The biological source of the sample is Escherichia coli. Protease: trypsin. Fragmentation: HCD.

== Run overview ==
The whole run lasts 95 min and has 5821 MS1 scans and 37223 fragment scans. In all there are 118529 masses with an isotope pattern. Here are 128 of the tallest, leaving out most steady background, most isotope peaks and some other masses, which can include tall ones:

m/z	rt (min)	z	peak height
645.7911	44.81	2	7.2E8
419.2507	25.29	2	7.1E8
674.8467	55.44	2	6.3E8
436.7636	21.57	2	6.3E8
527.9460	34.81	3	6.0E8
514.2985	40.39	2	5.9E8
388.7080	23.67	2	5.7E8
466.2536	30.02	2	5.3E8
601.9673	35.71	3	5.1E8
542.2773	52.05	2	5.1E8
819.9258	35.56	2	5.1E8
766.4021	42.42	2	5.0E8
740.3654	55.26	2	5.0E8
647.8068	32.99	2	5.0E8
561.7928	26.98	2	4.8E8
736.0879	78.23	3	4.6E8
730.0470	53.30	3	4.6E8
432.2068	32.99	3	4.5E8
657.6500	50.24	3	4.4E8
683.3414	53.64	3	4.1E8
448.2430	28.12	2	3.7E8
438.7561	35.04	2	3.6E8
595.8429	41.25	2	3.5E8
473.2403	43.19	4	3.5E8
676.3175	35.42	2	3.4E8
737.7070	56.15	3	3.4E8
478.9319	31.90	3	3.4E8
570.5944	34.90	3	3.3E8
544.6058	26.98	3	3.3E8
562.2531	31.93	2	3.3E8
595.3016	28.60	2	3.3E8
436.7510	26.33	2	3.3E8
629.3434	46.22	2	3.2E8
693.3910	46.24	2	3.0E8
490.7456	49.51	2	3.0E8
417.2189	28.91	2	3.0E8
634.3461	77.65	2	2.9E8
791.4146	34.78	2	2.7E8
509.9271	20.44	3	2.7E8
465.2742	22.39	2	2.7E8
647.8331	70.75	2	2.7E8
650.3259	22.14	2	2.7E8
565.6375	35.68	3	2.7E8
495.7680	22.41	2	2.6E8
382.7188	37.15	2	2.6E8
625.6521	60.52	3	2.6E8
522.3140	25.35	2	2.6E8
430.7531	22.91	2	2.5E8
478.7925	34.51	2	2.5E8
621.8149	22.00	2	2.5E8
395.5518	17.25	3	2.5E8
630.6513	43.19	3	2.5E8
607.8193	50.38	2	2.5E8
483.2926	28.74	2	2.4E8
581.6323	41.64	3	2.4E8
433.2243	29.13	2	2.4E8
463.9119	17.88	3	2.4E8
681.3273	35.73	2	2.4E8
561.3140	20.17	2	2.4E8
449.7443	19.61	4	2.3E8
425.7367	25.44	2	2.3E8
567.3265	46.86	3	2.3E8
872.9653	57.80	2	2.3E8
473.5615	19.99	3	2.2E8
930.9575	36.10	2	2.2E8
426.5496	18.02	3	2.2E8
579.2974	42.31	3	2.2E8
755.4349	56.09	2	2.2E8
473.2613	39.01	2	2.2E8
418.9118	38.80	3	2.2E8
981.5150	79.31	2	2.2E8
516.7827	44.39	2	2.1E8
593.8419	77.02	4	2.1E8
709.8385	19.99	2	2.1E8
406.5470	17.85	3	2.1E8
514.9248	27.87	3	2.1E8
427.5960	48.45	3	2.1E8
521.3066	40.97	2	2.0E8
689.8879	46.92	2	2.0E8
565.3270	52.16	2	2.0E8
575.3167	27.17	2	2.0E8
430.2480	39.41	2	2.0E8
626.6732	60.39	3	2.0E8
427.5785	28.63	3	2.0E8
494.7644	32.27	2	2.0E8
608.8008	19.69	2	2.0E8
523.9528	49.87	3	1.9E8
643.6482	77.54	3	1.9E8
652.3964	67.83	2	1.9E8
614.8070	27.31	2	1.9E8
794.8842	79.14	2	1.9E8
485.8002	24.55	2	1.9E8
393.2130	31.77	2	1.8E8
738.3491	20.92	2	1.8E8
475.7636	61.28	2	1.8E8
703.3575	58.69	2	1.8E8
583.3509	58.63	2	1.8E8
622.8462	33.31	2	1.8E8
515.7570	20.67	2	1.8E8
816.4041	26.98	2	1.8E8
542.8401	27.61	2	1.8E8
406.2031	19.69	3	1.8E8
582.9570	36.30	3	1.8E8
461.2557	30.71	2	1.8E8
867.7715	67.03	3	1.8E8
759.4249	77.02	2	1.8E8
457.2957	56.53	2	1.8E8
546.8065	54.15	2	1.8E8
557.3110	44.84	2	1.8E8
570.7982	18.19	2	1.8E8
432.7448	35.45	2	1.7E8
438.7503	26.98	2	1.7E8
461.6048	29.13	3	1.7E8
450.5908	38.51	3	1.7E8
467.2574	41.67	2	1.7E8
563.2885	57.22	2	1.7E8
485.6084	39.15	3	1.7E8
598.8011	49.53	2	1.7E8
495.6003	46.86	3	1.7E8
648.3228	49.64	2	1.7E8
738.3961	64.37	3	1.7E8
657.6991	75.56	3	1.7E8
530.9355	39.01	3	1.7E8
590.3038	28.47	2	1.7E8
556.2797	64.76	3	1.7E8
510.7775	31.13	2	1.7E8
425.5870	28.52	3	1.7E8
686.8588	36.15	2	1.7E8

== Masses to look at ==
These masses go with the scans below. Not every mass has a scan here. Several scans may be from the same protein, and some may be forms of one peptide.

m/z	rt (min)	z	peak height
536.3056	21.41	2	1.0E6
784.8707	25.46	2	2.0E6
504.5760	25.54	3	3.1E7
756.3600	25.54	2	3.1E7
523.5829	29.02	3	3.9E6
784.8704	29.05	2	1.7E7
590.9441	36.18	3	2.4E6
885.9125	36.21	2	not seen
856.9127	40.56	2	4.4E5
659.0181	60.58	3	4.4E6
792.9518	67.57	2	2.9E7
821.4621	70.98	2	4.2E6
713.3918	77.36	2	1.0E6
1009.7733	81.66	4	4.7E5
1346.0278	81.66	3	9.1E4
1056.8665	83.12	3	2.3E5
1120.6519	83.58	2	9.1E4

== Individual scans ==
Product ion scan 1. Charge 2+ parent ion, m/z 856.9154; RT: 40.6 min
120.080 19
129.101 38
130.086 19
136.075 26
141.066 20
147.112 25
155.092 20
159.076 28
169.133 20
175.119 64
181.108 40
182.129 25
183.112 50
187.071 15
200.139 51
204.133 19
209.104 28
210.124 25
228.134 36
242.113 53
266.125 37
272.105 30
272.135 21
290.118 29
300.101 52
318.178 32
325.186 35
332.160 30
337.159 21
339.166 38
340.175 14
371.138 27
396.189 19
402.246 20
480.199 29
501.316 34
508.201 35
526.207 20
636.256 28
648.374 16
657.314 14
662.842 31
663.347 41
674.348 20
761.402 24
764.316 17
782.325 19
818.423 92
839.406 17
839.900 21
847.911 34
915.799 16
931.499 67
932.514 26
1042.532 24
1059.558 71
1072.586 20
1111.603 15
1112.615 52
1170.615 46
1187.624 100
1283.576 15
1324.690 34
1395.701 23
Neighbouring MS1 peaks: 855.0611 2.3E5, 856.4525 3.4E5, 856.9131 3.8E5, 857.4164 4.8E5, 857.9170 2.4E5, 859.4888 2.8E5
Best candidate: EM(cam)AHQQIGMEVLNR
Conf.: 35%
Other contenders: (cam)-EMAHQQIGMEVLNR, 25%; E(cam)MAHQQIGMEVLNR, 25%
Protein: Translation initiation factor IF-3 (infC, P0A709)
Assignments for the first candidate:
120.080 19 unassigned
129.101 38 unassigned
130.086 19 unassigned
136.075 26 unassigned
141.066 20 unassigned
147.112 25 unassigned
155.092 20 unassigned
159.076 28 unassigned
169.133 20 unassigned
175.119 64 y1
181.108 40 int. AH-28
182.129 25 unassigned
183.112 50 unassigned
187.071 15 unassigned
200.139 51 int. LN-28
204.133 19 unassigned
209.104 28 int. AH
210.124 25 unassigned
228.134 36 int. LN
242.113 53 unassigned
266.125 37 int. HQ
272.105 30 unassigned
272.135 21 y2-17
290.118 29 a2
300.101 52 b2-18
318.178 32 unassigned
325.186 35 unassigned
332.160 30 unassigned
337.159 21 unassigned
339.166 38 unassigned
340.175 14 unassigned
371.138 27 b3-18
396.189 19 unassigned
402.246 20 y3
480.199 29 unassigned
501.316 34 y4
508.201 35 b4-18
526.207 20 b4
636.256 28 b5-18
648.374 16 unassigned
657.314 14 unassigned
662.842 31 y11^2+
663.347 41 y11^2+ M+1
674.348 20 unassigned
761.402 24 y6
764.316 17 b6-18
782.325 19 b6
818.423 92 y7
839.406 17 unassigned
839.900 21 unassigned
847.911 34 parent-18^2+
915.799 16 unassigned
931.499 67 y8
932.514 26 unassigned
1042.532 24 y9-17
1059.558 71 y9
1072.586 20 unassigned
1111.603 15 unassigned
1112.615 52 unassigned
1170.615 46 y10-17
1187.624 100 y10
1283.576 15 unassigned
1324.690 34 y11
1395.701 23 y12

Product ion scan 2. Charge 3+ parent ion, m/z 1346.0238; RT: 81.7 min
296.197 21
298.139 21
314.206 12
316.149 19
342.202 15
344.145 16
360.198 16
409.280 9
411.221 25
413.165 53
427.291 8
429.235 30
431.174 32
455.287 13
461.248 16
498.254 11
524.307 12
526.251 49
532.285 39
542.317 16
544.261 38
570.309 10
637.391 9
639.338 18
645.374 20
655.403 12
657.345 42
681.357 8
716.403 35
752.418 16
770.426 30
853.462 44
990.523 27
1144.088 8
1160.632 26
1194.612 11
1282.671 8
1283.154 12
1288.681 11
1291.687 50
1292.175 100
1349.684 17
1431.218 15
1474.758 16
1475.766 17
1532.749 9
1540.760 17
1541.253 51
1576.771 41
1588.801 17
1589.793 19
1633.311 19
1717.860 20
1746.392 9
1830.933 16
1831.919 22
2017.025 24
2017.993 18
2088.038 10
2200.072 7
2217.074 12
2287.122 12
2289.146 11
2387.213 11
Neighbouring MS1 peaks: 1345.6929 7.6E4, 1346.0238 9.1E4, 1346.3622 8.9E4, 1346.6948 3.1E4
Best candidate: DIDSILLLAGYYDPVVAQAWLEN(deam)WQGLHHAIATGQR as its M+1 isotope
Conf.: 55%
Other contenders: DIDSILLLAGYYDPVVAQ(deam)AWLENWQGLHHAIATGQR as its M+1 isotope, 35%
Protein: Inorganic triphosphatase (ygiF, P30871)
Assignments for the first candidate:
296.197 21 int. PVV
298.139 21 unassigned
314.206 12 int. SIL
316.149 19 a3
342.202 15 unassigned
344.145 16 b3
360.198 16 y3
409.280 9 unassigned
411.221 25 int. DPVV
413.165 53 b4-18
427.291 8 int. SILL
429.235 30 int. IDSI
431.174 32 b4
455.287 13 unassigned
461.248 16 y4
498.254 11 unassigned
524.307 12 unassigned
526.251 49 b5-18
532.285 39 y5
542.317 16 unassigned
544.261 38 b5
570.309 10 unassigned
637.391 9 unassigned
639.338 18 b6-18
645.374 20 y6
655.403 12 unassigned
657.345 42 b6
681.357 8 unassigned
716.403 35 y7
752.418 16 b7-18
770.426 30 b7
853.462 44 y8
990.523 27 y9
1144.088 8 unassigned
1160.632 26 y11
1194.612 11 unassigned
1282.671 8 unassigned
1283.154 12 y23-18^2+
1288.681 11 y12
1291.687 50 unassigned
1292.175 100 y23^2+
1349.684 17 y24^2+
1431.218 15 y25^2+
1474.758 16 y13
1475.766 17 y13 M+1
1532.749 9 y27-17^2+
1540.760 17 unassigned
1541.253 51 y27^2+
1576.771 41 y28^2+
1588.801 17 unassigned
1589.793 19 y14
1633.311 19 y29^2+
1717.860 20 unassigned
1746.392 9 y31^2+
1830.933 16 unassigned
1831.919 22 y16
2017.025 24 unassigned
2017.993 18 y17
2088.038 10 unassigned
2200.072 7 y19-17
2217.074 12 y19
2287.122 12 unassigned
2289.146 11 unassigned
2387.213 11 y21

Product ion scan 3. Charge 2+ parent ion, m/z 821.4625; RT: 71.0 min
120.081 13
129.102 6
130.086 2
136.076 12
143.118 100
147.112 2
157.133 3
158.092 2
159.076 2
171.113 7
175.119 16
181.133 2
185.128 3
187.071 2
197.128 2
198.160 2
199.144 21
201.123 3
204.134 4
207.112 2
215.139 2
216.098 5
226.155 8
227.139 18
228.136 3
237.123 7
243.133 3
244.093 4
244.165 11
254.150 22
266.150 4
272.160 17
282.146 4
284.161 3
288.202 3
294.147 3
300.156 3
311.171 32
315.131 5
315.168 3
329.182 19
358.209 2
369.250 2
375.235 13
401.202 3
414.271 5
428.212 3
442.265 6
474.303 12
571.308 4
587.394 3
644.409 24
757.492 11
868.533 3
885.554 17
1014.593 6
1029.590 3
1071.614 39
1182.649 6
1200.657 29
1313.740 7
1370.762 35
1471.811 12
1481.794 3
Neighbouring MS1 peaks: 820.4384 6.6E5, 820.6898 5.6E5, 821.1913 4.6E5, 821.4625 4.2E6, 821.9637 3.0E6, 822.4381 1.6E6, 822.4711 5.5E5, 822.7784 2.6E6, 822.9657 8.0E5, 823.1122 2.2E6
Best candidate: (cam)-LTGLEGEQLGIVSLR
Conf.: 85%
Other contenders: n/a
Protein: Translation initiation factor IF-3 (infC, P0A709)
Assignments:
120.081 13 unassigned
129.102 6 unassigned
130.086 2 unassigned
136.076 12 unassigned
143.118 100 a1
147.112 2 unassigned
157.133 3 unassigned
158.092 2 y1-17
159.076 2 int. TG
171.113 7 b1
175.119 16 y1
181.133 2 unassigned
185.128 3 unassigned
187.071 2 int. EG
197.128 2 unassigned
198.160 2 unassigned
199.144 21 unassigned
201.123 3 int. SL
204.134 4 unassigned
207.112 2 unassigned
215.139 2 int. LE-28
216.098 5 unassigned
226.155 8 unassigned
227.139 18 unassigned
228.136 3 unassigned
237.123 7 unassigned
243.133 3 int. LE
244.093 4 unassigned
244.165 11 a2
254.150 22 b2-18
266.150 4 unassigned
272.160 17 b2
282.146 4 int. GLE-18
284.161 3 unassigned
288.202 3 y2
294.147 3 unassigned
300.156 3 int. GLE
311.171 32 b3-18
315.131 5 int. GEQ
315.168 3 unassigned
329.182 19 b3
358.209 2 y3-17
369.250 2 unassigned
375.235 13 y3
401.202 3 int. TGLE
414.271 5 a4
428.212 3 int. GEQL
442.265 6 b4
474.303 12 y4
571.308 4 b5
587.394 3 unassigned
644.409 24 y6
757.492 11 y7
868.533 3 unassigned
885.554 17 y8
1014.593 6 y9
1029.590 3 unassigned
1071.614 39 y10
1182.649 6 y11-18
1200.657 29 y11
1313.740 7 y12
1370.762 35 y13
1471.811 12 y14
1481.794 3 unassigned

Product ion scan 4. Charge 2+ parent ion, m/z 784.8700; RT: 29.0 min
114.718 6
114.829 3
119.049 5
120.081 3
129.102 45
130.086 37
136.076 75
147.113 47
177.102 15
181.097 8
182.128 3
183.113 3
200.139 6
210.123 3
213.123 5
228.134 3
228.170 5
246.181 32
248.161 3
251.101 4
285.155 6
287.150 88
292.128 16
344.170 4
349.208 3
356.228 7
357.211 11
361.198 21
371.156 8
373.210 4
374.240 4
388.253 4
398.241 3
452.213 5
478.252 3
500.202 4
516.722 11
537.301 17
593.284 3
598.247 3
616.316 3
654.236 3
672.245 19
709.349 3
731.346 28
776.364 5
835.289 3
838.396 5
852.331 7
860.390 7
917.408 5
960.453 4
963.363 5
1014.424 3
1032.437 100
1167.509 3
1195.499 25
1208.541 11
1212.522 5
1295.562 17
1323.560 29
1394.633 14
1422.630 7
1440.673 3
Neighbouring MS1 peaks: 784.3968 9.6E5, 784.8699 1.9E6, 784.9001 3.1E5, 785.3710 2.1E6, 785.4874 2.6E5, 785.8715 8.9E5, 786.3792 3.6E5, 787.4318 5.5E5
Best candidate: (cam)-FRPGTDEGDYQVK
Conf.: 65%
Other contenders: n/a
Protein: Translation initiation factor IF-3 (infC, P0A709), if the peptide is right
Assignments:
114.718 6 unassigned
114.829 3 unassigned
119.049 5 unassigned
120.081 3 Imm-F
129.102 45 y1-18
130.086 37 y1-17
136.076 75 Imm-Y
147.113 47 y1
177.102 15 a1
181.097 8 unassigned
182.128 3 unassigned
183.113 3 unassigned
200.139 6 int. QV-28
210.123 3 unassigned
213.123 5 unassigned
228.134 3 int. QV
228.170 5 y2-18
246.181 32 y2
248.161 3 unassigned
251.101 4 unassigned
285.155 6 unassigned
287.150 88 unassigned
292.128 16 int. YQ
344.170 4 b2-17
349.208 3 unassigned
356.228 7 y3-18
357.211 11 y3-17
361.198 21 b2
371.156 8 int. PGTD
373.210 4 unassigned
374.240 4 y3
388.253 4 unassigned
398.241 3 unassigned
452.213 5 unassigned
478.252 3 unassigned
500.202 4 int. PGTDE
516.722 11 b9^2+
537.301 17 y4
593.284 3 unassigned
598.247 3 b10^2+
616.316 3 b5
654.236 3 unassigned
672.245 19 unassigned
709.349 3 y6
731.346 28 b6
776.364 5 parent-17^2+
835.289 3 unassigned
838.396 5 y7
852.331 7 unassigned
860.390 7 b7
917.408 5 b8
960.453 4 unassigned
963.363 5 unassigned
1014.424 3 b9-18
1032.437 100 b9
1167.509 3 a10
1195.499 25 b10
1208.541 11 y11
1212.522 5 unassigned
1295.562 17 a11
1323.560 29 b11
1394.633 14 a12
1422.630 7 b12
1440.673 3 unassigned

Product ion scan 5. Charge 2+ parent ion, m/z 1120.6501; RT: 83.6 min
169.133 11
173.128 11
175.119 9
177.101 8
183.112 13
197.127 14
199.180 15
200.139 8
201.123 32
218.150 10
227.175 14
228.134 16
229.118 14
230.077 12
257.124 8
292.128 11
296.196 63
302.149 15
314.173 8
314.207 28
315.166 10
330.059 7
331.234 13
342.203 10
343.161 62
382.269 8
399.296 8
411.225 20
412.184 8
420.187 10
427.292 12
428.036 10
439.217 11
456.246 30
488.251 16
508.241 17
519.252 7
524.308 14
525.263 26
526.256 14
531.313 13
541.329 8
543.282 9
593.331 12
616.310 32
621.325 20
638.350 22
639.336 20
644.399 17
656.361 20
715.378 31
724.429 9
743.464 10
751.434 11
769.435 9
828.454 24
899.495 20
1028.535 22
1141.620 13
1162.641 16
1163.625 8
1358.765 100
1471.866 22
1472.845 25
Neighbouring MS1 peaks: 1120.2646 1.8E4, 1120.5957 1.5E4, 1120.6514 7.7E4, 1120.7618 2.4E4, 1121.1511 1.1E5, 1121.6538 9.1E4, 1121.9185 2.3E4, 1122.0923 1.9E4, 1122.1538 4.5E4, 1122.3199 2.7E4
Best candidate: LSLLNDILPVYQQVLAELAK
Conf.: 99%
Other contenders: n/a
Protein: 5-methyltetrahydropteroyltriglutamate--homocysteine methyltransferase (metE, Q8X8L5)
Assignments:
169.133 11 int. PV-28
173.128 11 a2
175.119 9 unassigned
177.101 8 unassigned
183.112 13 b2-18
197.127 14 int. PV
199.180 15 int. LL-28
200.139 8 y2-18
201.123 32 b2
218.150 10 y2
227.175 14 int. LL
228.134 16 int. LN
229.118 14 int. DI
230.077 12 int. ND
257.124 8 int. QQ
292.128 11 int. YQ
296.196 63 b3-18
302.149 15 unassigned
314.173 8 int. LAE
314.207 28 b3
315.166 10 unassigned
330.059 7 unassigned
331.234 13 y3
342.203 10 int. DIL
343.161 62 int. LND
382.269 8 unassigned
399.296 8 a4
411.225 20 unassigned
412.184 8 unassigned
420.187 10 int. YQQ
427.292 12 b4
428.036 10 unassigned
439.217 11 unassigned
456.246 30 int. LLND
488.251 16 int. PVYQ
508.241 17 unassigned
519.252 7 int. VYQQ
524.308 14 b5-17
525.263 26 unassigned
526.256 14 unassigned
531.313 13 y5
541.329 8 b5
543.282 9 unassigned
593.331 12 unassigned
616.310 32 int. PVYQQ
621.325 20 unassigned
638.350 22 b6-18
639.336 20 b6-17
644.399 17 y6
656.361 20 b6
715.378 31 int. PVYQQV
724.429 9 unassigned
743.464 10 y7
751.434 11 b7-18
769.435 9 unassigned
828.454 24 unassigned
899.495 20 unassigned
1028.535 22 unassigned
1141.620 13 unassigned
1162.641 16 y10
1163.625 8 unassigned
1358.765 100 y12
1471.866 22 unassigned
1472.845 25 unassigned

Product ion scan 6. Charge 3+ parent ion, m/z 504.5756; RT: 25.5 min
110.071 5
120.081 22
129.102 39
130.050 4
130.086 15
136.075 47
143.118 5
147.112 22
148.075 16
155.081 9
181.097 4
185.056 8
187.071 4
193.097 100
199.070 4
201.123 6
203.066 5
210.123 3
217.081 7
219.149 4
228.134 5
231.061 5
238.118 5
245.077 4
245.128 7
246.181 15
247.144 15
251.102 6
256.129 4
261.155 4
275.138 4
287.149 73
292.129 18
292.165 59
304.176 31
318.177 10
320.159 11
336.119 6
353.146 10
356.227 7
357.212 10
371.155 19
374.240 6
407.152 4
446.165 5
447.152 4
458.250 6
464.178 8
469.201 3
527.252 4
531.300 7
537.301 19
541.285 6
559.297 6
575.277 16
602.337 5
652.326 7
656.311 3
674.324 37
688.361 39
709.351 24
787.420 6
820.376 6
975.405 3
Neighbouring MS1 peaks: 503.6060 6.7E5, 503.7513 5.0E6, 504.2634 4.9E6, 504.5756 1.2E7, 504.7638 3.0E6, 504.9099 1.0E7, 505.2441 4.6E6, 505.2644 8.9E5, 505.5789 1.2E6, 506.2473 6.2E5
Best candidate: FRPGTDEGDYQVK
Conf.: 99%
Other contenders: n/a
Protein: Translation initiation factor IF-3 (infC, P0A709)
Assignments:
110.071 5 unassigned
120.081 22 Imm-F
129.102 39 y1-18
130.050 4 unassigned
130.086 15 y1-17
136.075 47 Imm-Y
143.118 5 unassigned
147.112 22 y1
148.075 16 unassigned
155.081 9 int. PG
181.097 4 unassigned
185.056 8 unassigned
187.071 4 int. EG
193.097 100 unassigned
199.070 4 int. TD-18
201.123 6 unassigned
203.066 5 unassigned
210.123 3 unassigned
217.081 7 int. TD
219.149 4 unassigned
228.134 5 int. QV
231.061 5 unassigned
238.118 5 int. PGT-18
245.077 4 int. DE
245.128 7 unassigned
246.181 15 y2
247.144 15 unassigned
251.102 6 unassigned
256.129 4 int. PGT
261.155 4 unassigned
275.138 4 unassigned
287.149 73 b2-17
292.129 18 int. YQ
292.165 59 unassigned
304.176 31 b2
318.177 10 unassigned
320.159 11 unassigned
336.119 6 int. GDY
353.146 10 unassigned
356.227 7 y3-18
357.212 10 y3-17
371.155 19 int. PGTD
374.240 6 y3
407.152 4 int. DYQ
446.165 5 unassigned
447.152 4 unassigned
458.250 6 b4
464.178 8 int. GDYQ
469.201 3 unassigned
527.252 4 unassigned
531.300 7 a5
537.301 19 y4
541.285 6 b5-18
559.297 6 b5
575.277 16 unassigned
602.337 5 unassigned
652.326 7 y5
656.311 3 b6-18
674.324 37 b6
688.361 39 unassigned
709.351 24 y6
787.420 6 unassigned
820.376 6 y7-18
975.405 3 b9

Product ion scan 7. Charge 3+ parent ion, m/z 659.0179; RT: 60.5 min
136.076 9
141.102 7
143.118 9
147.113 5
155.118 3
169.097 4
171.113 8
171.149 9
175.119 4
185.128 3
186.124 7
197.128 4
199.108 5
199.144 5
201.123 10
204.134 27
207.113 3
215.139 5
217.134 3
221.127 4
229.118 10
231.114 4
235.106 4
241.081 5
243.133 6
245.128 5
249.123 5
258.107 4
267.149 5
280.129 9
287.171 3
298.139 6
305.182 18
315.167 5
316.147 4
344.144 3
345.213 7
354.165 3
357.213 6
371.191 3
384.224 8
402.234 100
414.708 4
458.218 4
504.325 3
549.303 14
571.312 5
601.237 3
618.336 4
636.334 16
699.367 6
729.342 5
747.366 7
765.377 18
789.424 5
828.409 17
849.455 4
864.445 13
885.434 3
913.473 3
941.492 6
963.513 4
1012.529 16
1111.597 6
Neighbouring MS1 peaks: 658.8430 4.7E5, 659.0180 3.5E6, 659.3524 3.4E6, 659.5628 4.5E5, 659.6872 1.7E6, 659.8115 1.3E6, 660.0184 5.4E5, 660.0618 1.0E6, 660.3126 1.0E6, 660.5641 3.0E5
Best candidate: none found

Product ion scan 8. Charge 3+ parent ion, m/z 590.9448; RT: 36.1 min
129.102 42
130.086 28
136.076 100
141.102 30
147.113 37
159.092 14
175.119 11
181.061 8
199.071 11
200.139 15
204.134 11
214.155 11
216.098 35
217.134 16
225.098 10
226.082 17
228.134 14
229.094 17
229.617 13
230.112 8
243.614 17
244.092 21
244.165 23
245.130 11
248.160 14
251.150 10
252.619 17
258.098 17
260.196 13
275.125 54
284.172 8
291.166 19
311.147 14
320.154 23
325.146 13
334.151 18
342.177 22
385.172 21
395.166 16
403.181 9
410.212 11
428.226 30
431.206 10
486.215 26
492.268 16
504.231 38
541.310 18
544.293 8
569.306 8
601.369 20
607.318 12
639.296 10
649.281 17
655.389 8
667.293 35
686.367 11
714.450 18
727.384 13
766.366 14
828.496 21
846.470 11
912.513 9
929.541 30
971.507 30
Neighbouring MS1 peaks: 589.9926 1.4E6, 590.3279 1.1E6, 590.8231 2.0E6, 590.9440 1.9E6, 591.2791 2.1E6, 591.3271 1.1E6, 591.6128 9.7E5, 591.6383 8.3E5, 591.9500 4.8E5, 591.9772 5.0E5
Best candidate: NEANNQEPFWLHSGK
Conf.: 99%
Other contenders: n/a
Protein: Inorganic triphosphatase (ygiF, P30871)
Assignments:
129.102 42 y1-18
130.086 28 y1-17
136.076 100 unassigned
141.102 30 unassigned
147.113 37 y1
159.092 14 Imm-W
175.119 11 unassigned
181.061 8 unassigned
199.071 11 unassigned
200.139 15 unassigned
204.134 11 y2
214.155 11 unassigned
216.098 35 a2
217.134 16 unassigned
225.098 10 unassigned
226.082 17 b2-18
228.134 14 unassigned
229.094 17 unassigned
229.617 13 unassigned
230.112 8 unassigned
243.614 17 unassigned
244.092 21 b2
244.165 23 unassigned
245.130 11 unassigned
248.160 14 unassigned
251.150 10 unassigned
252.619 17 unassigned
258.098 17 unassigned
260.196 13 unassigned
275.125 54 unassigned
284.172 8 unassigned
291.166 19 y3
311.147 14 unassigned
320.154 23 unassigned
325.146 13 unassigned
334.151 18 unassigned
342.177 22 unassigned
385.172 21 unassigned
395.166 16 unassigned
403.181 9 unassigned
410.212 11 y4-18
428.226 30 y4
431.206 10 int. PFW
486.215 26 unassigned
492.268 16 unassigned
504.231 38 unassigned
541.310 18 y5
544.293 8 int. PFWL
569.306 8 unassigned
601.369 20 unassigned
607.318 12 unassigned
639.296 10 unassigned
649.281 17 unassigned
655.389 8 unassigned
667.293 35 unassigned
686.367 11 unassigned
714.450 18 unassigned
727.384 13 y6
766.366 14 unassigned
828.496 21 unassigned
846.470 11 unassigned
912.513 9 unassigned
929.541 30 unassigned
971.507 30 y8

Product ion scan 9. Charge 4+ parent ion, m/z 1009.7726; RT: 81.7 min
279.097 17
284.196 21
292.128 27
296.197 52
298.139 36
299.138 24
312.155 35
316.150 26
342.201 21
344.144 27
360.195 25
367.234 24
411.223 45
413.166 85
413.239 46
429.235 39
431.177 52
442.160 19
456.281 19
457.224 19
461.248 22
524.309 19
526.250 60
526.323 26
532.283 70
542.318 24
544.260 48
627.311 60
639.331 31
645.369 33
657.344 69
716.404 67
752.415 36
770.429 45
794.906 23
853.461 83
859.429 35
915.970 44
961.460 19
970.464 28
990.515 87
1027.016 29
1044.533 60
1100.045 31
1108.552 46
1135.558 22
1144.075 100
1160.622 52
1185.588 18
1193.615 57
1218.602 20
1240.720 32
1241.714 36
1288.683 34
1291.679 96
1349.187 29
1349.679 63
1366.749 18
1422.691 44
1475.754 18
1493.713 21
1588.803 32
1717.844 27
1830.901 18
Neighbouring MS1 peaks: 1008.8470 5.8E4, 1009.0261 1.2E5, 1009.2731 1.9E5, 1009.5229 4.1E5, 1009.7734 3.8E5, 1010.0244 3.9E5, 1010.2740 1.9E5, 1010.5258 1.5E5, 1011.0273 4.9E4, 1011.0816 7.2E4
Best candidate: DIDSILLLAGYYDPVVAQAWLENWQGLHHAIATGQR as its M+2 isotope
Conf.: 99%
Other contenders: n/a
Protein: Inorganic triphosphatase (ygiF, P30871)
Assignments:
279.097 17 int. YD
284.196 21 unassigned
292.128 27 int. AGY
296.197 52 int. PVV
298.139 36 unassigned
299.138 24 unassigned
312.155 35 int. DPV
316.150 26 a3
342.201 21 unassigned
344.144 27 b3
360.195 25 y3
367.234 24 int. PVVA
411.223 45 int. DPVV
413.166 85 b4-18
413.239 46 unassigned
429.235 39 int. IDSI
431.177 52 b4
442.160 19 int. YYD
456.281 19 unassigned
457.224 19 unassigned
461.248 22 y4
524.309 19 unassigned
526.250 60 b5-18
526.323 26 unassigned
532.283 70 y5
542.318 24 unassigned
544.260 48 b5
627.311 60 unassigned
639.331 31 b6-18
645.369 33 y6
657.344 69 b6
716.404 67 y7
752.415 36 b7-18
770.429 45 b7
794.906 23 y14^2+
853.461 83 y8
859.429 35 y15^2+
915.970 44 y16^2+
961.460 19 unassigned
970.464 28 unassigned
990.515 87 y9
1027.016 29 unassigned
1044.533 60 y18^2+
1100.045 31 y19-17^2+
1108.552 46 y19^2+
1135.558 22 y20-17^2+
1144.075 100 y20^2+
1160.622 52 y11
1185.588 18 unassigned
1193.615 57 y21^2+
1218.602 20 unassigned
1240.720 32 unassigned
1241.714 36 unassigned
1288.683 34 y12
1291.679 96 y23^2+
1349.187 29 y24^2+
1349.679 63 y24^2+ M+1
1366.749 18 unassigned
1422.691 44 unassigned
1475.754 18 unassigned
1493.713 21 unassigned
1588.803 32 y14
1717.844 27 y15
1830.901 18 unassigned

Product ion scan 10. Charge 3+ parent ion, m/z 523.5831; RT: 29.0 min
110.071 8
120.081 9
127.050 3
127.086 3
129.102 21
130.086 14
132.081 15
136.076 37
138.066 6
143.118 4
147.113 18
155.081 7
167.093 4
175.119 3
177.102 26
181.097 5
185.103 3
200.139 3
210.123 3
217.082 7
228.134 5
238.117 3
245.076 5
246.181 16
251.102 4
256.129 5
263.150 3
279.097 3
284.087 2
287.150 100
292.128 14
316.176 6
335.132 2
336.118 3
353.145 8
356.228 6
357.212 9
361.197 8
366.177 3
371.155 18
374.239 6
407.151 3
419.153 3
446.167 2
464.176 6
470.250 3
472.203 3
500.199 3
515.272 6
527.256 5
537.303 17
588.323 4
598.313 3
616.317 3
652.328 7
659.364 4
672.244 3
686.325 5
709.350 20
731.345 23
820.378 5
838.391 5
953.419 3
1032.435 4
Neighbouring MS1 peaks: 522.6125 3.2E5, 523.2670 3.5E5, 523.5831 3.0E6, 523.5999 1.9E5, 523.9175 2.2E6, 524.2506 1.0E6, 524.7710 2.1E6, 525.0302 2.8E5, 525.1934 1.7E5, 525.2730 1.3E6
Against scan 6, the neutral mass is about 57.02 Da heavier. Recurring here: scan 6's y1, y2, y3, y4, y5 and y6. Shifted by that mass: scan 6's b2 to 361.197, b4 to 515.272, b5 to 616.317, b6 to 731.345, b9 to 1032.435.
Best candidate: (cam)-FRPGTDEGDYQVK
Conf.: 70%
Other contenders: n/a
Protein: Translation initiation factor IF-3 (infC, P0A709), if the peptide is right
Assignments:
110.071 8 unassigned
120.081 9 Imm-F
127.050 3 unassigned
127.086 3 int. PG-28
129.102 21 y1-18
130.086 14 y1-17
132.081 15 unassigned
136.076 37 Imm-Y
138.066 6 unassigned
143.118 4 unassigned
147.113 18 y1
155.081 7 int. PG
167.093 4 unassigned
175.119 3 unassigned
177.102 26 a1
181.097 5 unassigned
185.103 3 unassigned
200.139 3 int. QV-28
210.123 3 unassigned
217.082 7 int. TD
228.134 5 int. QV
238.117 3 int. PGT-18
245.076 5 int. DE
246.181 16 y2
251.102 4 int. DY-28
256.129 5 int. PGT
263.150 3 unassigned
279.097 3 int. DY
284.087 2 unassigned
287.150 100 unassigned
292.128 14 int. YQ
316.176 6 unassigned
335.132 2 unassigned
336.118 3 int. GDY
353.145 8 unassigned
356.228 6 y3-18
357.212 9 y3-17
361.197 8 b2
366.177 3 b6^2+
371.155 18 int. PGTD
374.239 6 y3
407.151 3 unassigned
419.153 3 unassigned
446.167 2 unassigned
464.176 6 int. GDYQ
470.250 3 unassigned
472.203 3 unassigned
500.199 3 int. PGTDE
515.272 6 b4
527.256 5 unassigned
537.303 17 y4
588.323 4 a5
598.313 3 b5-18
616.317 3 b5
652.328 7 y5
659.364 4 unassigned
672.244 3 unassigned
686.325 5 unassigned
709.350 20 y6
731.345 23 b6
820.378 5 y7-18
838.391 5 y7
953.419 3 y8
1032.435 4 b9

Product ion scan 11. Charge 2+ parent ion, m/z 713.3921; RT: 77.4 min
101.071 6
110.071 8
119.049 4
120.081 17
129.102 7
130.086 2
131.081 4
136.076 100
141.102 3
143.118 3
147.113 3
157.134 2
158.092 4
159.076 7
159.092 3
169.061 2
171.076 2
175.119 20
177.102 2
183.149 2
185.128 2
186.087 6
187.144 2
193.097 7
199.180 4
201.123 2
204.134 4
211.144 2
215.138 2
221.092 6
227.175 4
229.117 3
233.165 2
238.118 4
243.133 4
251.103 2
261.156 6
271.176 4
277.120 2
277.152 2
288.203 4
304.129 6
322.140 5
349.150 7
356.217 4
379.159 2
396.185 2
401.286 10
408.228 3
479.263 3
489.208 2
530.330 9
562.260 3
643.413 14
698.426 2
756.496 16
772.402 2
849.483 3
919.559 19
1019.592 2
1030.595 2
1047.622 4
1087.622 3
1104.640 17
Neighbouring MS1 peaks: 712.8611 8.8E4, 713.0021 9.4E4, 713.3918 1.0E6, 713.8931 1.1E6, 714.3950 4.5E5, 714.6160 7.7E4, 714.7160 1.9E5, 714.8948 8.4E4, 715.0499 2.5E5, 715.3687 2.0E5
Best candidate: TGYGQYLLELLR
Conf.: 99%
Other contenders: n/a
Protein: Glucose-1-phosphate thymidylyltransferase 2 (rffH, P61887)
Assignments:
101.071 6 Imm-Q
110.071 8 unassigned
119.049 4 unassigned
120.081 17 unassigned
129.102 7 unassigned
130.086 2 unassigned
131.081 4 a2
136.076 100 Imm-Y
141.102 3 unassigned
143.118 3 unassigned
147.113 3 unassigned
157.134 2 unassigned
158.092 4 y1-17
159.076 7 b2
159.092 3 unassigned
169.061 2 unassigned
171.076 2 unassigned
175.119 20 y1
177.102 2 unassigned
183.149 2 unassigned
185.128 2 unassigned
186.087 6 int. GQ
187.144 2 unassigned
193.097 7 int. GY-28
199.180 4 int. LL-28
201.123 2 unassigned
204.134 4 unassigned
211.144 2 unassigned
215.138 2 int. LE-28
221.092 6 int. GY
227.175 4 int. LL
229.117 3 unassigned
233.165 2 unassigned
238.118 4 unassigned
243.133 4 int. LE
251.103 2 unassigned
261.156 6 unassigned
271.176 4 y2-17
277.120 2 unassigned
277.152 2 int. YL
288.203 4 y2
304.129 6 b3-18
322.140 5 b3
349.150 7 int. YGQ
356.217 4 int. LLE
379.159 2 b4
396.185 2 unassigned
401.286 10 y3
408.228 3 unassigned
479.263 3 unassigned
489.208 2 b5-18
530.330 9 y4
562.260 3 unassigned
643.413 14 y5
698.426 2 unassigned
756.496 16 y6
772.402 2 unassigned
849.483 3 unassigned
919.559 19 y7
1019.592 2 unassigned
1030.595 2 y8-17
1047.622 4 y8
1087.622 3 y9-17
1104.640 17 y9

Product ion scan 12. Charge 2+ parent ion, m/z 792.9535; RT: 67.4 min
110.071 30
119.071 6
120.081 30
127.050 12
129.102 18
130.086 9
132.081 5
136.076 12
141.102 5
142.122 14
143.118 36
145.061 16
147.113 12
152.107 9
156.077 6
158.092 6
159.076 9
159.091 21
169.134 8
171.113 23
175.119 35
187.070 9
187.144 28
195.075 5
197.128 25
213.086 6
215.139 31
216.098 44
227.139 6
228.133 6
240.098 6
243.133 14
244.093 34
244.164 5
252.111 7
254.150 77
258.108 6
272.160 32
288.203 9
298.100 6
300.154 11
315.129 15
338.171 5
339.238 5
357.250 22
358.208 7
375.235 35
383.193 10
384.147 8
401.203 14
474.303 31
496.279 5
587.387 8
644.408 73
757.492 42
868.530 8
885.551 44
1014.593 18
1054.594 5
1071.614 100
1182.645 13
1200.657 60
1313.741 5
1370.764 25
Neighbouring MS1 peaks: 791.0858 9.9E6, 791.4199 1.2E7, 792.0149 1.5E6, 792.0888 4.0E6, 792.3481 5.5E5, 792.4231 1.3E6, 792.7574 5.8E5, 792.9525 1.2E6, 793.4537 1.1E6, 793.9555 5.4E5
Relative to scan 3, the neutral mass is about 57.02 Da lighter. Recurring here: that scan's y6, y7, y8, y9, y10, y11, y12 and y13. Moved by the same mass: that scan's b2 to 215.139, b3 to 272.160.
Best candidate: LTGLEGEQLGIVSLR
Conf.: 99%
Other contenders: n/a
Protein: Translation initiation factor IF-3 (infC, P0A709)
Assignments:
110.071 30 unassigned
119.071 6 unassigned
120.081 30 unassigned
127.050 12 unassigned
129.102 18 unassigned
130.086 9 unassigned
132.081 5 unassigned
136.076 12 unassigned
141.102 5 unassigned
142.122 14 unassigned
143.118 36 int. GL-28
145.061 16 unassigned
147.113 12 unassigned
152.107 9 unassigned
156.077 6 unassigned
158.092 6 y1-17
159.076 9 int. TG
159.091 21 unassigned
169.134 8 unassigned
171.113 23 int. GL
175.119 35 y1
187.070 9 int. EG
187.144 28 a2
195.075 5 unassigned
197.128 25 b2-18
213.086 6 unassigned
215.139 31 b2
216.098 44 unassigned
227.139 6 unassigned
228.133 6 unassigned
240.098 6 int. EQ-18
243.133 14 int. LE
244.093 34 unassigned
244.164 5 a3
252.111 7 unassigned
254.150 77 b3-18
258.108 6 int. EQ
272.160 32 b3
288.203 9 y2
298.100 6 unassigned
300.154 11 int. GLE
315.129 15 int. GEQ
338.171 5 unassigned
339.238 5 unassigned
357.250 22 unassigned
358.208 7 y3-17
375.235 35 y3
383.193 10 unassigned
384.147 8 unassigned
401.203 14 int. TGLE
474.303 31 y4
496.279 5 b5-18
587.387 8 y5
644.408 73 y6
757.492 42 y7
868.530 8 y8-17
885.551 44 y8
1014.593 18 y9
1054.594 5 y10-17
1071.614 100 y10
1182.645 13 y11-18
1200.657 60 y11
1313.741 5 y12
1370.764 25 y13

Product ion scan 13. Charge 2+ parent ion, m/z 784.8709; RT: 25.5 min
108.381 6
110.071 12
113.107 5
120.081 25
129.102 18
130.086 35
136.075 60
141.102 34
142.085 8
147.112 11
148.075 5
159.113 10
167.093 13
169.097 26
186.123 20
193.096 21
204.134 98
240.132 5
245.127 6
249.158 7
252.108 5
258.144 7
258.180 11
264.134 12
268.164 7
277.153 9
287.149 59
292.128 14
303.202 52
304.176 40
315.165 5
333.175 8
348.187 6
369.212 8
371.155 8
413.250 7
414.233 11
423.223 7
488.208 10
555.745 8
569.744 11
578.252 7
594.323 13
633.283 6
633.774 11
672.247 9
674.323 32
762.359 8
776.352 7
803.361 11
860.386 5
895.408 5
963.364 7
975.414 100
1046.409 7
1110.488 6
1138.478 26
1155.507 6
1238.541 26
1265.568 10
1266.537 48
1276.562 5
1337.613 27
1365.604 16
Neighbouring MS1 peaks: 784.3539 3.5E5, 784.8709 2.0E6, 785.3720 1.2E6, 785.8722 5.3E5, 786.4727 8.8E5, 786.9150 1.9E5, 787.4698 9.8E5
Best candidate: no reliable match

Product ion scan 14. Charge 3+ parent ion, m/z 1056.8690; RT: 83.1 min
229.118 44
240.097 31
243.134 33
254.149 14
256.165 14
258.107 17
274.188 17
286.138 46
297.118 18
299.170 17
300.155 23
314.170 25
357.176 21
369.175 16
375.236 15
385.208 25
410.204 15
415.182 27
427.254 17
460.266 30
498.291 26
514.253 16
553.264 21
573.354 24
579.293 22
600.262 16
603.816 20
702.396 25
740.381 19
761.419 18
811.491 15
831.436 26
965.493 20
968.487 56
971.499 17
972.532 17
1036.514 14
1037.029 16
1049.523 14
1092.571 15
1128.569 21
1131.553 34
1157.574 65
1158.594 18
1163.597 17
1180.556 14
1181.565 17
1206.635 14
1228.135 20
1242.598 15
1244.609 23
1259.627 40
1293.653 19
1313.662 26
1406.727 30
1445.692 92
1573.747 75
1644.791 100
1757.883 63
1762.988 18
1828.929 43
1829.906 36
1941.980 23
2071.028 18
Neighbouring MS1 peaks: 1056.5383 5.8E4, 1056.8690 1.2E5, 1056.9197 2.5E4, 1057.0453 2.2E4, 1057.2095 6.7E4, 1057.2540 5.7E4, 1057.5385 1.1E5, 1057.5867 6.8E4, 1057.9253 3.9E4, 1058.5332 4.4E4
Best candidate: ADVEQGLEAALELALAQWQYHEELWVR as its M+1 isotope
Conf.: 99%
Other contenders: n/a
Protein: Inorganic triphosphatase (ygiF, P30871)
Assignments:
229.118 44 int. VE
240.097 31 int. EQ-18
243.134 33 int. LE
254.149 14 unassigned
256.165 14 int. AAL
258.107 17 int. EQ
274.188 17 y2
286.138 46 b3
297.118 18 unassigned
299.170 17 int. QGL
300.155 23 int. GLE
314.170 25 int. LEA
357.176 21 int. VEQ
369.175 16 unassigned
375.236 15 unassigned
385.208 25 int. LEAA
410.204 15 unassigned
415.182 27 b4
427.254 17 int. ALEL
460.266 30 y3
498.291 26 unassigned
514.253 16 unassigned
553.264 21 unassigned
573.354 24 y4
579.293 22 unassigned
600.262 16 b6
603.816 20 unassigned
702.396 25 y5
740.381 19 unassigned
761.419 18 unassigned
811.491 15 unassigned
831.436 26 y6
965.493 20 unassigned
968.487 56 y7
971.499 17 y15^2+
972.532 17 unassigned
1036.514 14 unassigned
1037.029 16 unassigned
1049.523 14 unassigned
1092.571 15 y17^2+
1128.569 21 unassigned
1131.553 34 y8
1157.574 65 unassigned
1158.594 18 unassigned
1163.597 17 y19^2+
1180.556 14 unassigned
1181.565 17 unassigned
1206.635 14 unassigned
1228.135 20 y20^2+
1242.598 15 y9-17
1244.609 23 unassigned
1259.627 40 y9
1293.653 19 unassigned
1313.662 26 unassigned
1406.727 30 unassigned
1445.692 92 y10
1573.747 75 y11
1644.791 100 y12
1757.883 63 y13
1762.988 18 unassigned
1828.929 43 y14
1829.906 36 unassigned
1941.980 23 y15
2071.028 18 y16

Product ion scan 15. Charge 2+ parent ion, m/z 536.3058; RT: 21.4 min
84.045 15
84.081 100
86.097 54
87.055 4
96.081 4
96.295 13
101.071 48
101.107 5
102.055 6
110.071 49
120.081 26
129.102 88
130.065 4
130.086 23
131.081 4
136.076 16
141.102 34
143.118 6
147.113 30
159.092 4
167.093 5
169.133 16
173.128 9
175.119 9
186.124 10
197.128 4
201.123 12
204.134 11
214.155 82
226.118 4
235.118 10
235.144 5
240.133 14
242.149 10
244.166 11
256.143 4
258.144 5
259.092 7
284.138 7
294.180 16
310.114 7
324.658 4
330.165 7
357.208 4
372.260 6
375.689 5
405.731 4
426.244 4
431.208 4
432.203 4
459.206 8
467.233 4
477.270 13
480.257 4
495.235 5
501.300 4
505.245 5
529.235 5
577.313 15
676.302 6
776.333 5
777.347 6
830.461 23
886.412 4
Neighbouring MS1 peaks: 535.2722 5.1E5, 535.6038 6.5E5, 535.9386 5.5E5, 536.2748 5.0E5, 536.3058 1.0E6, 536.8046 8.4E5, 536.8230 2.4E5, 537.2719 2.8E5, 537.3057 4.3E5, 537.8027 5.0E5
Best candidate: (cam)-AISLEEKPK
Conf.: 45%
Other contenders: n/a
Protein: Glucose-1-phosphate thymidylyltransferase 2 (rffH, P61887), if the peptide is right
Assignments:
84.045 15 Imm-E-18
84.081 100 Imm-K-17
86.097 54 Imm-L/I
87.055 4 unassigned
96.081 4 unassigned
96.295 13 unassigned
101.071 48 a1
101.107 5 Imm-K
102.055 6 Imm-E
110.071 49 unassigned
120.081 26 unassigned
129.102 88 y1-18
130.065 4 unassigned
130.086 23 y1-17
131.081 4 unassigned
136.076 16 unassigned
141.102 34 unassigned
143.118 6 unassigned
147.113 30 y1
159.092 4 unassigned
167.093 5 unassigned
169.133 16 unassigned
173.128 9 unassigned
175.119 9 unassigned
186.124 10 unassigned
197.128 4 unassigned
201.123 12 unassigned
204.134 11 unassigned
214.155 82 a2
226.118 4 unassigned
235.118 10 unassigned
235.144 5 unassigned
240.133 14 unassigned
242.149 10 b2
244.166 11 y2
256.143 4 unassigned
258.144 5 unassigned
259.092 7 unassigned
284.138 7 unassigned
294.180 16 unassigned
310.114 7 unassigned
324.658 4 unassigned
330.165 7 int. SLE
357.208 4 unassigned
372.260 6 y3
375.689 5 unassigned
405.731 4 unassigned
426.244 4 unassigned
431.208 4 unassigned
432.203 4 unassigned
459.206 8 int. SLEE
467.233 4 unassigned
477.270 13 unassigned
480.257 4 unassigned
495.235 5 unassigned
501.300 4 y4
505.245 5 unassigned
529.235 5 unassigned
577.313 15 unassigned
676.302 6 unassigned
776.333 5 unassigned
777.347 6 unassigned
830.461 23 y7
886.412 4 unassigned

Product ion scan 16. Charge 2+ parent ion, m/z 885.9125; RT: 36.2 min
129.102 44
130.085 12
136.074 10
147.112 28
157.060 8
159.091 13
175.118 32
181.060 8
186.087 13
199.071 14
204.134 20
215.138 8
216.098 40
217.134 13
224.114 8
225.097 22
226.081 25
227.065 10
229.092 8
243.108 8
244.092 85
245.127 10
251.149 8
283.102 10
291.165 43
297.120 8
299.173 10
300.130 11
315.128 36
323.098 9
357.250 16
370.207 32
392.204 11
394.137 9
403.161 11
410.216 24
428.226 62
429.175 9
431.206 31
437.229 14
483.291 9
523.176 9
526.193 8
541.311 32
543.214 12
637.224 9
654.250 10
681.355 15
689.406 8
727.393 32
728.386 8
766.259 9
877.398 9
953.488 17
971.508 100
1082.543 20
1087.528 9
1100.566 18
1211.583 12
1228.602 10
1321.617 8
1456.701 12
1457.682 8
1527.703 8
Same neutral mass as scan 8, at another charge and at about the same time. Recurring here: that scan's b2, y1, y2, y3, y4, y5, y6 and y8.
Best candidate: NEANNQEPFWLHSGK
Conf.: 99%
Other contenders: n/a
Protein: Inorganic triphosphatase (ygiF, P30871)
Assignments:
129.102 44 y1-18
130.085 12 y1-17
136.074 10 unassigned
147.112 28 y1
157.060 8 unassigned
159.091 13 Imm-W
175.118 32 unassigned
181.060 8 unassigned
186.087 13 int. AN
199.071 14 unassigned
204.134 20 y2
215.138 8 unassigned
216.098 40 a2
217.134 13 int. PF-28
224.114 8 unassigned
225.097 22 int. HS
226.081 25 b2-18
227.065 10 b2-17
229.092 8 int. NN
243.108 8 int. NQ
244.092 85 b2
245.127 10 int. PF
251.149 8 int. LH
283.102 10 unassigned
291.165 43 y3
297.120 8 b3-18
299.173 10 unassigned
300.130 11 int. ANN
315.128 36 b3
323.098 9 unassigned
357.250 16 unassigned
370.207 32 unassigned
392.204 11 unassigned
394.137 9 unassigned
403.161 11 unassigned
410.216 24 y4-18
428.226 62 y4
429.175 9 b4
431.206 31 int. PFW
437.229 14 int. WLH
483.291 9 unassigned
523.176 9 unassigned
526.193 8 b5-17
541.311 32 y5
543.214 12 b5
637.224 9 unassigned
654.250 10 b6-17
681.355 15 unassigned
689.406 8 unassigned
727.393 32 y6
728.386 8 unassigned
766.259 9 unassigned
877.398 9 parent-17^2+
953.488 17 y8-18
971.508 100 y8
1082.543 20 y9-18
1087.528 9 unassigned
1100.566 18 y9
1211.583 12 y10-17
1228.602 10 y10
1321.617 8 unassigned
1456.701 12 y12
1457.682 8 unassigned
1527.703 8 unassigned

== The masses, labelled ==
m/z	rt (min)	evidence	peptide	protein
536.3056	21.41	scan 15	(cam)-AISLEEKPK (only a guess)	rffH, if the peptide is right
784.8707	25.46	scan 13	not assigned	-
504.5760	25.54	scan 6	FRPGTDEGDYQVK	infC
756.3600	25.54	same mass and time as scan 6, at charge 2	FRPGTDEGDYQVK	infC
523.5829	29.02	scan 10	(cam)-FRPGTDEGDYQVK (uncertain)	infC, if the peptide is right
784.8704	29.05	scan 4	(cam)-FRPGTDEGDYQVK (uncertain)	infC, if the peptide is right
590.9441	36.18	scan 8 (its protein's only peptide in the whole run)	NEANNQEPFWLHSGK	ygiF (rests on one peptide)
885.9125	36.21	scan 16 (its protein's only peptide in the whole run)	NEANNQEPFWLHSGK	ygiF (rests on one peptide)
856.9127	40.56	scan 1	EM(cam)AHQQIGMEVLNR (site uncertain)	infC
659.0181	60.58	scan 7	not assigned	-
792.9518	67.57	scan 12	LTGLEGEQLGIVSLR	infC
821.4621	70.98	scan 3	(cam)-LTGLEGEQLGIVSLR	infC
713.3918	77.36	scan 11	TGYGQYLLELLR	rffH
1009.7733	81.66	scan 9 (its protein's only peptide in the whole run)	DIDSILLLAGYYDPVVAQAWLENWQGLHHAIATGQR as its M+2 isotope	ygiF (rests on one peptide)
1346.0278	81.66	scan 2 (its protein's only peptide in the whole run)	DIDSILLLAGYYDPVVAQAWLEN(deam)WQGLHHAIATGQR as its M+1 isotope (uncertain)	ygiF (rests on one peptide)
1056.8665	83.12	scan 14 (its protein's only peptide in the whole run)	ADVEQGLEAALELALAQWQYHEELWVR as its M+1 isotope	ygiF (rests on one peptide)
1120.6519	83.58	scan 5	LSLLNDILPVYQQVLAELAK	metE

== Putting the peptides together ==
- Scans 1, 3, 6 and 12: 3 peptides of Translation initiation factor IF-3 (infC, P0A709). These scans cover residues 26-40, 98-110 and 134-147 of its 180 residues. Scans 4 and 10 may belong here too.
- Scans 2, 8, 9, 14 and 16: 3 peptides of Inorganic triphosphatase (ygiF, P30871). These scans cover residues 219-245, 375-410 and 418-432 of its 433 residues.